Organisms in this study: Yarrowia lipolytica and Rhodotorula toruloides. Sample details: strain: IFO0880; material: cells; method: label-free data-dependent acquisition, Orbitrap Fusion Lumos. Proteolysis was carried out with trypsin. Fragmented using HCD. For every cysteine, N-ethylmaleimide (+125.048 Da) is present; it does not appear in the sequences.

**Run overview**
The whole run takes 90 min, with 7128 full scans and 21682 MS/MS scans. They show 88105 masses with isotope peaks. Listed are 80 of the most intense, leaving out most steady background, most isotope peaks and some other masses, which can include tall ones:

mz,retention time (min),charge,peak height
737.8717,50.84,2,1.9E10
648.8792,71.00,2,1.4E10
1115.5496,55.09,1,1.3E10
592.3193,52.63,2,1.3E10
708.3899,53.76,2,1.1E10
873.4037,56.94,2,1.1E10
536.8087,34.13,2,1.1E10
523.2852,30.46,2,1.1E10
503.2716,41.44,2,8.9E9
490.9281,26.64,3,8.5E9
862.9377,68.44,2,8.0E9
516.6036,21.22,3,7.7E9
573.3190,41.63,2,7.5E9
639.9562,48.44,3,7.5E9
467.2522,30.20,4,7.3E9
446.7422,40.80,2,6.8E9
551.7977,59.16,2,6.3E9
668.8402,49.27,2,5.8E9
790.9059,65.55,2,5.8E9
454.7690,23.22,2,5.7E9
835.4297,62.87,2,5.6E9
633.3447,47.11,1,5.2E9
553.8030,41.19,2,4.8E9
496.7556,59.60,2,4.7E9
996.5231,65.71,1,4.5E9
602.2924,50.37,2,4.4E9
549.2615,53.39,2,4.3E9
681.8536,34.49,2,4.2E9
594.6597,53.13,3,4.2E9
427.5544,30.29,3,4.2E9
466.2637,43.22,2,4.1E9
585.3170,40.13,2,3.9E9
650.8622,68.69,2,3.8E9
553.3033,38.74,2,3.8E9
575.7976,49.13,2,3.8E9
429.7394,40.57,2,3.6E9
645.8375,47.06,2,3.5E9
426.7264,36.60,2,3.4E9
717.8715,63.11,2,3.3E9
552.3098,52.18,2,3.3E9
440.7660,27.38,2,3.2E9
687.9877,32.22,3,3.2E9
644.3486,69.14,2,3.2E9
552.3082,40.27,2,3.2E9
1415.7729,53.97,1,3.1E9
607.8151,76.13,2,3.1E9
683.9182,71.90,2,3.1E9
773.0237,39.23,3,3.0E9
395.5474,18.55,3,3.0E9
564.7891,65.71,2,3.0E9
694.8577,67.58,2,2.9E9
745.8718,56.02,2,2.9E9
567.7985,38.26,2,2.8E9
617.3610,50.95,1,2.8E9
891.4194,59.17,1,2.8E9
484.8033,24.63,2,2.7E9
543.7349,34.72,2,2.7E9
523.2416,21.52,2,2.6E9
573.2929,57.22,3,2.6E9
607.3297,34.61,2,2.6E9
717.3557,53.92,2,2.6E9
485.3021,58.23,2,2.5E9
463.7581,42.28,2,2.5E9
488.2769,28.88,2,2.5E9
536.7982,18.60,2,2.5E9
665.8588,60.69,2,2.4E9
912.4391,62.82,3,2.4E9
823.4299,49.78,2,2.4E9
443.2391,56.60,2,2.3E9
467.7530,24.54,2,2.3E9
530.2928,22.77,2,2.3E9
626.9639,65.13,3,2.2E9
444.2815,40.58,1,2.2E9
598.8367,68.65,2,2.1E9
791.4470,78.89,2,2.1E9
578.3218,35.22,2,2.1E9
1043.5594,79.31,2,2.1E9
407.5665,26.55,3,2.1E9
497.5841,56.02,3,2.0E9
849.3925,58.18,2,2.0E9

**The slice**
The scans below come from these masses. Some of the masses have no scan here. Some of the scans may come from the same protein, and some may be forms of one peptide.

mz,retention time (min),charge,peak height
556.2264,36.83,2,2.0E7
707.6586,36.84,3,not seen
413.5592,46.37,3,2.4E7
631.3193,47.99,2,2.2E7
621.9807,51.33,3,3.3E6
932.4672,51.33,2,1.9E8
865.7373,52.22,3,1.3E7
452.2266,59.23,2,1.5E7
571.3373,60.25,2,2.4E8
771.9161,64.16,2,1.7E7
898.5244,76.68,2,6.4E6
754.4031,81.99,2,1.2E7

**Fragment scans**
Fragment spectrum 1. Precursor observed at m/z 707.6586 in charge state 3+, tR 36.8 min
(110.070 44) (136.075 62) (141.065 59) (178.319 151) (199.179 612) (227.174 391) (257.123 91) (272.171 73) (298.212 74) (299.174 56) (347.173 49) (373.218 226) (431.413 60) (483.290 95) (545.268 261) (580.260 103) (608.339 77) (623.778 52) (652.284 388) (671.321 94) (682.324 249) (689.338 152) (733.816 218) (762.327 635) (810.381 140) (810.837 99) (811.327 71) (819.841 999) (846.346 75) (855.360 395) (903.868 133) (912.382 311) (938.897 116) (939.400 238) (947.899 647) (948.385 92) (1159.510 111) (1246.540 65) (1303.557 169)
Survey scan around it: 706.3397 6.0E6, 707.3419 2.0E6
Peak labels: 272.171 (y2 +PR); 373.218 (y3 +T); 545.268 (y5 +GD); 682.324 (y6 +H); 810.381 (y7 +Q); 1159.510 (y10 +GYE); 580.260 (y10++); 1246.540 (y11 +S); 623.778 (y11++); 1303.557 (y12 +G); 652.284 (y12++); 733.816 (y13++ +Y); 762.327 (y14++ +G); 819.841 (y15++ +D); 855.360 (y16++ +A); 912.382 (y17++ +N); 947.899 (y18++ +A); 227.174 (b2 +LL); 298.212 (b3 +A); 483.290 (b5 +NA); 810.837 (y15-H2O++); 811.327 (y15-NH3++); 846.346 (y16-H2O++); 903.868 (y17-NH3++); 938.897 (y18-H2O++); 199.179 (a2); 257.123 (int. ANA); 110.070 (H immonium); 136.075 (Y immonium); 939.400 (y18-H2O++ isotope)
Proposed sequence: LLANADGYGSGYEQHGDTPR
Match confidence: very high
Other possibilities: none

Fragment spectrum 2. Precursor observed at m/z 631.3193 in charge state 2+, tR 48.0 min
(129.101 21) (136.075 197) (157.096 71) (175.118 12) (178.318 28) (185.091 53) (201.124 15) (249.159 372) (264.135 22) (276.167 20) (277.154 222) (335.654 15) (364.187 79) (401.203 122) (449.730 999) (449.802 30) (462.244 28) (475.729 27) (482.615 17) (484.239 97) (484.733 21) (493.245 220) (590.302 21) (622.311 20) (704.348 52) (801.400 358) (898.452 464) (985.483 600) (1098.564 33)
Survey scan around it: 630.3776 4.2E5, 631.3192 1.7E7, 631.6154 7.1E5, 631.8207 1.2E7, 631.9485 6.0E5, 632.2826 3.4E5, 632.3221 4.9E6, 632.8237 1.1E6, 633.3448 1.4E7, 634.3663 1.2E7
Peak labels: 175.118 (y1 +R); 276.167 (y2 +T); 462.244 (y3 +W); 590.302 (y4 +Q); 704.348 (y5 +N); 801.400 (y6 +P); 401.203 (y6++); 898.452 (y7 +P); 449.730 (y7++); 985.483 (y8 +S); 493.245 (y8++); 1098.564 (y9 +L); 277.154 (b2 +YL); 364.187 (b3 +S); 484.239 (y8-H2O++); 484.733 (y8-NH3++); 249.159 (a2); 622.311 (prec-H2O++); 157.096 (int. SP-CO); 185.091 (int. SP); 201.124 (int. LS); 136.075 (Y immonium)
Proposed sequence: YLSPPNQWTR
Match confidence: very high
Other possibilities: none

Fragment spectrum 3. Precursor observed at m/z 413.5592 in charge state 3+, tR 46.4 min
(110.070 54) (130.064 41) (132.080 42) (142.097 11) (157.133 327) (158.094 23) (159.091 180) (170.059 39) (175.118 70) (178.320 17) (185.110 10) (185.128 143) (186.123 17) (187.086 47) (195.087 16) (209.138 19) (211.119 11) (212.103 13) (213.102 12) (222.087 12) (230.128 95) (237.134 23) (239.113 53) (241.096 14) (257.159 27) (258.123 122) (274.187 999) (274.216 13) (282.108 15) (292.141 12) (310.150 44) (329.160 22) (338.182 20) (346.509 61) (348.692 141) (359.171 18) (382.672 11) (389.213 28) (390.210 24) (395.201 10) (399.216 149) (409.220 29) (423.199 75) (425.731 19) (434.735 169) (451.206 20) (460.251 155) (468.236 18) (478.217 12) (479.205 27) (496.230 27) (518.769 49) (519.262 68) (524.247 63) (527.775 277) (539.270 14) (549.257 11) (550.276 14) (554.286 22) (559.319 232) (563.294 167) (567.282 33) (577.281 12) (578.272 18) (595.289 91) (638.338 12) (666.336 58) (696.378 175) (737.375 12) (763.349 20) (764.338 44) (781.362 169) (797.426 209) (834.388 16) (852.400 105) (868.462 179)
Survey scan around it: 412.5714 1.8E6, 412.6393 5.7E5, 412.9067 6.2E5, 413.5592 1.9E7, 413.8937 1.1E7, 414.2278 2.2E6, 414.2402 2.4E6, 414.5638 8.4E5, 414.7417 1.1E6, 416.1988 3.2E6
Peak labels: 175.118 (y1 +R); 274.187 (y2 +V); 389.213 (y3 +D); 460.251 (y4 +A); 559.319 (y5 +V); 696.378 (y6 +H); 348.692 (y6++); 797.426 (y7 +T); 399.216 (y7++); 868.462 (y8 +A); 434.735 (y8++); 527.775 (y9++ +W); 563.294 (y10++ +A); 185.128 (b2 +LA); 390.210 (b7++); 425.731 (b8++ +A); 158.094 (y1-NH3); 257.159 (y2-NH3); 518.769 (y9-H2O++); 519.262 (y9-NH3++); 554.286 (y10-H2O++); 157.133 (a2); 209.138 (int. HV-CO); 211.119 (int. TH-CO); 230.128 (int. AW-CO); 237.134 (int. HV); 239.113 (int. TH); 258.123 (int. AW); 292.141 (int. ATH-H2O); 310.150 (int. ATH); 329.160 (int. AWA); 338.182 (int. THV); 359.171 (int. WAT); 409.220 (int. ATHV); 423.199 (int. HVAD); 496.230 (int. WATH); 110.070 (H immonium); 159.091 (W immonium)
Proposed sequence: LAWATHVADVR
Match confidence: very high
Other possibilities: none

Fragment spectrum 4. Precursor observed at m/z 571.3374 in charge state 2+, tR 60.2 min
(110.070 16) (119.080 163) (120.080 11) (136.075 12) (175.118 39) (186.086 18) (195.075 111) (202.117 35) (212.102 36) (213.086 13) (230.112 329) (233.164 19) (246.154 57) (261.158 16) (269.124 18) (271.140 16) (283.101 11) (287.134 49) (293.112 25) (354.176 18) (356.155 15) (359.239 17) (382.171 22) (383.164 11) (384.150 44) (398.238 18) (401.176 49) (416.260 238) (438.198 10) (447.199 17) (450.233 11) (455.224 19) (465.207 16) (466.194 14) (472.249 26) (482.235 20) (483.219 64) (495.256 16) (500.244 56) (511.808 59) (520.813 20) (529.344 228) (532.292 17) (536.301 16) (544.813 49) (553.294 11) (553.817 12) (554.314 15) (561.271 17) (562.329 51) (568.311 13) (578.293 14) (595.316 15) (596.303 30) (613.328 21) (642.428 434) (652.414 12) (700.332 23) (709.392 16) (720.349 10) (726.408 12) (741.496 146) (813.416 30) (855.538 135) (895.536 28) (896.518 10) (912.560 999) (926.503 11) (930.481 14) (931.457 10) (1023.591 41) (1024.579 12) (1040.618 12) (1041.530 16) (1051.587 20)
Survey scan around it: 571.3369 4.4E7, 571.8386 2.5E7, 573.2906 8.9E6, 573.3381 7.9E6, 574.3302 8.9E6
Peak labels: 175.118 (y1 +R); 246.154 (y2 +A); 359.239 (y3 +L); 416.260 (y4 +G); 529.344 (y5 +L); 642.428 (y6 +L); 741.496 (y7 +V); 855.538 (y8 +N); 912.560 (y9 +G); 1040.618 (y10 +Q); 520.813 (y10++); 230.112 (b2 +TQ); 287.134 (b3 +G); 401.176 (b4 +N); 500.244 (b5 +V); 613.328 (b6 +L); 726.408 (b7 +L); 896.518 (b9 +GL); 895.536 (y9-NH3); 1023.591 (y10-NH3); 212.102 (b2-H2O); 213.086 (b2-NH3); 269.124 (b3-H2O); 383.164 (b4-H2O); 384.150 (b4-NH3); 482.235 (b5-H2O); 483.219 (b5-NH3); 595.316 (b6-H2O); 596.303 (b6-NH3); 709.392 (b7-NH3); 202.117 (a2); 472.249 (a5); 562.329 (prec-H2O++); 186.086 (int. QG); 271.140 (int. GNV)
Proposed sequence: TQGNVLLGLAR
Match confidence: very high
Other possibilities: none

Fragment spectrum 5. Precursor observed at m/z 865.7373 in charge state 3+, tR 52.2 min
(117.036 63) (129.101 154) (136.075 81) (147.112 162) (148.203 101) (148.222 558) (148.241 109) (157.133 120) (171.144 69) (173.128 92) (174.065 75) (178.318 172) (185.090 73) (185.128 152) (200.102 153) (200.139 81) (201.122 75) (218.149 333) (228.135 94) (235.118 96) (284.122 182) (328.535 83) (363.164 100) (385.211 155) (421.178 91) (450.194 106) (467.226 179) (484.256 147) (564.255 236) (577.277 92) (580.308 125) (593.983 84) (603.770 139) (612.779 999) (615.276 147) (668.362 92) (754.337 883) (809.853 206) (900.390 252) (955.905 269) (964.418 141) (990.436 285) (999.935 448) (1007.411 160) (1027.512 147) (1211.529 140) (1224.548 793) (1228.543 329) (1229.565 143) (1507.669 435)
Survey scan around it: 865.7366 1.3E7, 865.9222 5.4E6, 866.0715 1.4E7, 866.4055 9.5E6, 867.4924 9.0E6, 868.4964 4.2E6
Peak labels: 147.112 (y1 +K); 218.149 (y2 +A); 990.436 (y8); 564.255 (y9++ +H); 1224.548 (y10 +P); 612.779 (y10++); 1507.669 (y13 +PAD); 754.337 (y13++); 900.390 (y15++ +YE); 964.418 (y16++ +Q); 999.935 (y17++ +A); 185.128 (b2 +LA); 484.256 (b5 +GQN); 129.101 (y1-H2O); 200.139 (y2-H2O); 201.122 (y2-NH3); 603.770 (y10-H2O++); 809.853 (y14-H2O++); 955.905 (y16-NH3++); 467.226 (b5-NH3); 580.308 (b6-NH3); 157.133 (a2); 200.102 (int. AQ); 228.135 (int. NL); 235.118 (int. PH); 284.122 (int. PAD); 363.164 (int. AQY); 136.075 (Y immonium)
Proposed sequence: LAGQNLAQYEPADPHYETYTDAK
Match confidence: very high
Other possibilities: none

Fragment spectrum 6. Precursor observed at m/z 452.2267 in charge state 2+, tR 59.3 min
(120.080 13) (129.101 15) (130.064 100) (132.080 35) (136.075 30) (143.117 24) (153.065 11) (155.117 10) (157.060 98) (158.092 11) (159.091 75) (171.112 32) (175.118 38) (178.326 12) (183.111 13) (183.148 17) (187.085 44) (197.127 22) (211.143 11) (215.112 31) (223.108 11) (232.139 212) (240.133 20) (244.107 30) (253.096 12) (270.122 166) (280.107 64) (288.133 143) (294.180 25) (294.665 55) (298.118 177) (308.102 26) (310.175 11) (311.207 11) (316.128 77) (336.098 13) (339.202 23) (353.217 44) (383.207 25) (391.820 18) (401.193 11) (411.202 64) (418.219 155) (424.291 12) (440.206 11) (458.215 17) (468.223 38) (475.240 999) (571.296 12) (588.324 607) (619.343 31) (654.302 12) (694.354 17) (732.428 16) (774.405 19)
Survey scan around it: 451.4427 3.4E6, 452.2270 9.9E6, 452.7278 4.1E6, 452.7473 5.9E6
Peak labels: 175.118 (y1 +R); 232.139 (y2 +G); 418.219 (y3 +W); 475.240 (y4 +G); 588.324 (y5 +L); 294.665 (y5++); 774.405 (y6 +W); 316.128 (b2 +EW); 158.092 (y1-NH3); 215.112 (y2-NH3); 401.193 (y3-NH3); 458.215 (y4-NH3); 571.296 (y5-NH3); 298.118 (b2-H2O); 411.202 (b3-H2O); 468.223 (b4-H2O); 654.302 (b5-H2O); 288.133 (a2); 143.117 (int. LG-CO); 171.112 (int. LG); 244.107 (int. GW); 159.091 (W immonium)
Proposed sequence: EWLGWGR
Match confidence: very high
Other possibilities: none

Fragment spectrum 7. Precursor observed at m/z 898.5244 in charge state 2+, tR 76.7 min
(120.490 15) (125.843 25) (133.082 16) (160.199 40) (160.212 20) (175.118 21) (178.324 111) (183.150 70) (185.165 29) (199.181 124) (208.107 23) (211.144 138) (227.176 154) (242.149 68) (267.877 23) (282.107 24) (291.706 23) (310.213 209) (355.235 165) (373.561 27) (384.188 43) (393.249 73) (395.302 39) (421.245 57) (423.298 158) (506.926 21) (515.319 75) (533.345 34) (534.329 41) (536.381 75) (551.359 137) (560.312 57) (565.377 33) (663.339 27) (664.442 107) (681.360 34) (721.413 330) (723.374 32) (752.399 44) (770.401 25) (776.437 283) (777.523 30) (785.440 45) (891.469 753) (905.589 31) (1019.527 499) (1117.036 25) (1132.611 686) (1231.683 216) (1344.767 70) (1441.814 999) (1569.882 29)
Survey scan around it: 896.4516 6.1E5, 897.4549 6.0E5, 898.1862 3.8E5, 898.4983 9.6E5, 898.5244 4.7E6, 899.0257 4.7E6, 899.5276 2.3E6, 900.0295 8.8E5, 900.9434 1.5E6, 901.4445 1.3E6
Peak labels: 175.118 (y1 +R); 560.312 (y5); 723.374 (y6 +Y); 891.469 (y8 +PA); 1019.527 (y9 +Q); 1132.611 (y10 +I); 1231.683 (y11 +V); 1344.767 (y12 +L); 1441.814 (y13 +P); 721.413 (y13++); 1569.882 (y14 +Q); 785.440 (y14++); 227.176 (b2 +IL); 355.235 (b3 +Q); 565.377 (b5 +PL); 664.442 (b6 +V); 777.523 (b7 +I); 905.589 (b8 +Q); 776.437 (y14-H2O++); 199.181 (a2); 183.150 (int. PL-CO); 211.144 (int. PL); 242.149 (int. LQ); 310.213 (int. PLV); 423.298 (int. PLVI); 551.359 (int. PLVIQ)
Proposed sequence: ILQPLVIQPAYSNALR
Match confidence: very high
Other possibilities: none

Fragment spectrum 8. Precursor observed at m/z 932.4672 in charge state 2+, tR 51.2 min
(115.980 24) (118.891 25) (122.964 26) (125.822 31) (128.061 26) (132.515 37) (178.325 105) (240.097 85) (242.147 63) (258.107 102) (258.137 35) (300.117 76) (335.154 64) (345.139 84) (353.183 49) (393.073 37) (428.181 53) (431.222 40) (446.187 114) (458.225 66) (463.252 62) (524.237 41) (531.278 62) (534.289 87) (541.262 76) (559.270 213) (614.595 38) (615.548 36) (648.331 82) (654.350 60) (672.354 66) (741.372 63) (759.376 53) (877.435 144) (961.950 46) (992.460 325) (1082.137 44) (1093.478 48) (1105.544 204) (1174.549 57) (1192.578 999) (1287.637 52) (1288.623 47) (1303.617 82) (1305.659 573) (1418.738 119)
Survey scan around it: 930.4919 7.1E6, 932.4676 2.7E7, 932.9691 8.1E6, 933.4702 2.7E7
Peak labels: 463.252 (y4); 534.289 (y5 +A); 648.331 (y6 +N); 877.435 (y8 +TQ); 992.460 (y9 +D); 1105.544 (y10 +L); 1192.578 (y11 +S); 1305.659 (y12 +I); 1418.738 (y13 +L); 446.187 (b4); 559.270 (b5 +L); 672.354 (b6 +I); 1287.637 (y12-H2O); 1288.623 (y12-NH3); 300.117 (b3-H2O); 541.262 (b5-H2O); 654.350 (b6-H2O); 741.372 (b7-H2O); 531.278 (a5); 240.097 (int. EQ-H2O); 242.147 (int. QL); 258.107 (int. EQ); 345.139 (int. SEQ); 458.225 (int. SEQL)
Proposed sequence: TSEQLISLDTQNATTNK
Match confidence: very high
Other possibilities: none

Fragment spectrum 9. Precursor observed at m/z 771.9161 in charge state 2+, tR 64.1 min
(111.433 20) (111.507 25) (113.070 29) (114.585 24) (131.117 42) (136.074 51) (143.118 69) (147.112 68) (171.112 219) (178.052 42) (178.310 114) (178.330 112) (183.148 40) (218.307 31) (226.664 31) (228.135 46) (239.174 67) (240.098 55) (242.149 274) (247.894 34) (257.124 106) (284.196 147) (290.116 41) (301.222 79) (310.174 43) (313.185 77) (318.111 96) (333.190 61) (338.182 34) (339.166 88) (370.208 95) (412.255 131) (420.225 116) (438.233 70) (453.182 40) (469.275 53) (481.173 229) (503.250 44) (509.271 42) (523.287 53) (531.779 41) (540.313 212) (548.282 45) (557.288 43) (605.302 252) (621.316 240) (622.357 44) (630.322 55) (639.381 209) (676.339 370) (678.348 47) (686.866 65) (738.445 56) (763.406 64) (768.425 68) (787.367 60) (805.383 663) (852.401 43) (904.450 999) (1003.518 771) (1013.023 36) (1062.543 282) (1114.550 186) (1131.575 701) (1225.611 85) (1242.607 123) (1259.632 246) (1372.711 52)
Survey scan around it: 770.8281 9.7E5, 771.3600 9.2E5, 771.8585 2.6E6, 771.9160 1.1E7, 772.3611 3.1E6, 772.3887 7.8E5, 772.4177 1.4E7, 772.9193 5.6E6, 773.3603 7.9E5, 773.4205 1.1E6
Peak labels: 147.112 (y1 +K); 333.190 (y2 +W); 420.225 (y3 +S); 548.282 (y4 +Q); 605.302 (y5 +G); 676.339 (y6 +A); 805.383 (y7 +E); 904.450 (y8 +V); 1003.518 (y9 +V); 1131.575 (y10 +Q); 1259.632 (y11 +Q); 630.322 (y11++); 1372.711 (y12 +L); 686.866 (y12++); 171.112 (b2 +VA); 284.196 (b3 +L); 412.255 (b4 +Q); 540.313 (b5 +Q); 639.381 (b6 +V); 738.445 (b7 +V); 787.367 (y7-H2O); 1114.550 (y10-NH3); 557.288 (y10-H2O++); 1242.607 (y11-NH3); 621.316 (y11-H2O++); 678.348 (y12-NH3++); 523.287 (b5-NH3); 622.357 (b6-NH3); 143.118 (a2); 763.406 (prec-NH3++); 228.135 (int. QV); 242.149 (int. LQ); 257.124 (int. QQ); 313.185 (int. ALQ); 370.208 (int. LQQ); 469.275 (int. LQQV)
Proposed sequence: VALQQVVEAGQSWK
Match confidence: very high
Other possibilities: none

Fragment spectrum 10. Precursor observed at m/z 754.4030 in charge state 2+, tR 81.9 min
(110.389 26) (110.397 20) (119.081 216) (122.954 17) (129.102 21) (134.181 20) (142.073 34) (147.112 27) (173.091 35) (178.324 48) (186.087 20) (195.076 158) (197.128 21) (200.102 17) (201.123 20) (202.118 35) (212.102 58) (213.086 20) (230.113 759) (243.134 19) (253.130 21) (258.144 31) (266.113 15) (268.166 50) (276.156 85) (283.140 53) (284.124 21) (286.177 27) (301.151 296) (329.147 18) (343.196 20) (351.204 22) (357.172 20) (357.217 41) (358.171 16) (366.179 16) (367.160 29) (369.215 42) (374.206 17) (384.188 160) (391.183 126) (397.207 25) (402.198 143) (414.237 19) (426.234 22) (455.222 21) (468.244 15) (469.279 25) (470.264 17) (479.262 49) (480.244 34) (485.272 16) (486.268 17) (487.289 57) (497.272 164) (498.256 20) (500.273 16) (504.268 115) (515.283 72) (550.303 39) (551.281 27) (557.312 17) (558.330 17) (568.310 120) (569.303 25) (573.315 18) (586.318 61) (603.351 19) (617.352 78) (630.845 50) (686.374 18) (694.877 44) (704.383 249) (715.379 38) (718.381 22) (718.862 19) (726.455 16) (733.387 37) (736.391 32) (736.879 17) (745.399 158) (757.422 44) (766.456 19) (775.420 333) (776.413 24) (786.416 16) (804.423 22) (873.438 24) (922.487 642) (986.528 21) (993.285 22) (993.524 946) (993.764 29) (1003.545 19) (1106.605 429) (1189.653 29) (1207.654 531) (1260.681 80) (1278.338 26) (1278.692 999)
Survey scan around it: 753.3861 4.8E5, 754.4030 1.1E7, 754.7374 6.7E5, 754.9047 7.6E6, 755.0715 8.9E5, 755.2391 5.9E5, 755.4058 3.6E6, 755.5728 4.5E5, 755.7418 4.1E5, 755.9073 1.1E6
Peak labels: 147.112 (y1 +K); 276.156 (y2 +E); 391.183 (y3 +D); 504.268 (y4 +L); 617.352 (y5 +L); 704.383 (y6 +S); 775.420 (y7 +A); 922.487 (y8 +F); 993.524 (y9 +A); 497.272 (y9++); 1106.605 (y10 +L); 1207.654 (y11 +T); 1278.692 (y12 +A); 230.113 (b2 +TQ); 301.151 (b3 +A); 402.198 (b4 +T); 515.283 (b5 +L); 586.318 (b6 +A); 733.387 (b7 +F); 804.423 (b8 +A); 129.102 (y1-H2O); 258.144 (y2-H2O); 686.374 (y6-H2O); 1189.653 (y11-H2O); 1260.681 (y12-H2O); 630.845 (y12-H2O++); 694.877 (y13-H2O++); 212.102 (b2-H2O); 213.086 (b2-NH3); 283.140 (b3-H2O); 284.124 (b3-NH3); 384.188 (b4-H2O); 498.256 (b5-NH3); 568.310 (b6-H2O); 715.379 (b7-H2O); 786.416 (b8-H2O); 873.438 (b9-H2O); 986.528 (b10-H2O); 202.118 (a2); 374.206 (a4); 487.289 (a5); 745.399 (prec-H2O++); 173.091 (int. AT); 200.102 (int. QA); 201.123 (int. SL); 268.166 (int. ATL-H2O); 286.177 (int. ATL); 414.237 (int. QATL)
Proposed sequence: TQATLAFASLLDEK
Match confidence: moderate
Other possibilities: TQATLAFASLIDEK (very low)

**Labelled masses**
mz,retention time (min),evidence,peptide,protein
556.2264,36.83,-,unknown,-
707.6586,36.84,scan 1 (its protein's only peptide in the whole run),LLANADGYGSGYEQHGDTPR,Uncharacterized protein (A0A0K3CMY3) (rests on one peptide)
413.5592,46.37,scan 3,LAWATHVADVR,BY PROTMAP: gi|342319741|gb|EGU11688.1| Proteophosphoglycan ppg4 [Rhodotorula glutinis ATCC 204091] (A0A0K3CGH8)
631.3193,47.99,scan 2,YLSPPNQWTR,60S ribosomal export protein NMD3 (A0A0K3C5W7)
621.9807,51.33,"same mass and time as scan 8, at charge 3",TSEQLISLDTQNATTNK,60S ribosomal export protein NMD3 (A0A0K3C5W7)
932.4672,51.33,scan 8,TSEQLISLDTQNATTNK,60S ribosomal export protein NMD3 (A0A0K3C5W7)
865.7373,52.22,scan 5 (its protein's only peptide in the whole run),LAGQNLAQYEPADPHYETYTDAK,Uncharacterized protein (A0A0K3CUG7) (rests on one peptide)
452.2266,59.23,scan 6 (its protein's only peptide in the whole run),EWLGWGR,BY PROTMAP: gi|472585139|gb|EMS22705.1| Rgp1 family protein [Rhodosporidium toruloides NP11] gi|647400096|emb|CDR45202.1| RHTO0S10e06722g1_1 [Rhodosporidium toruloides] (A0A0K3CFK7) (rests on one peptide)
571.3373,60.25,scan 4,TQGNVLLGLAR,BY PROTMAP: gi|342319741|gb|EGU11688.1| Proteophosphoglycan ppg4 [Rhodotorula glutinis ATCC 204091] (A0A0K3CGH8)
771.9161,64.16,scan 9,VALQQVVEAGQSWK,BY PROTMAP: gi|342319741|gb|EGU11688.1| Proteophosphoglycan ppg4 [Rhodotorula glutinis ATCC 204091] (A0A0K3CGH8)
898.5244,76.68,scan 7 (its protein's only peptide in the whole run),ILQPLVIQPAYSNALR,VWFA domain-containing protein (A0A2S9ZZD5) (rests on one peptide)
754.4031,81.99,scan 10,TQATLAFASLLDEK (I or L uncertain),BY PROTMAP: gi|342319741|gb|EGU11688.1| Proteophosphoglycan ppg4 [Rhodotorula glutinis ATCC 204091] (A0A0K3CGH8)

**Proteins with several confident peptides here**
- Scans 2 and 8: 2 peptides of 60S ribosomal export protein NMD3 (FGENESH: predicted gene_2.119, A0A0K3C5W7). These scans cover residues 63-72 and 223-239 of its 535 residues.
- Scans 3, 4, 9 and 10: 4 peptides of BY PROTMAP: gi|342319741|gb|EGU11688.1| Proteophosphoglycan ppg4 [Rhodotorula glutinis ATCC 204091] (FGENESH: predicted gene_6.438, A0A0K3CGH8). These scans cover residues 102-115, 218-231, 304-314 and 366-376 of its 548 residues.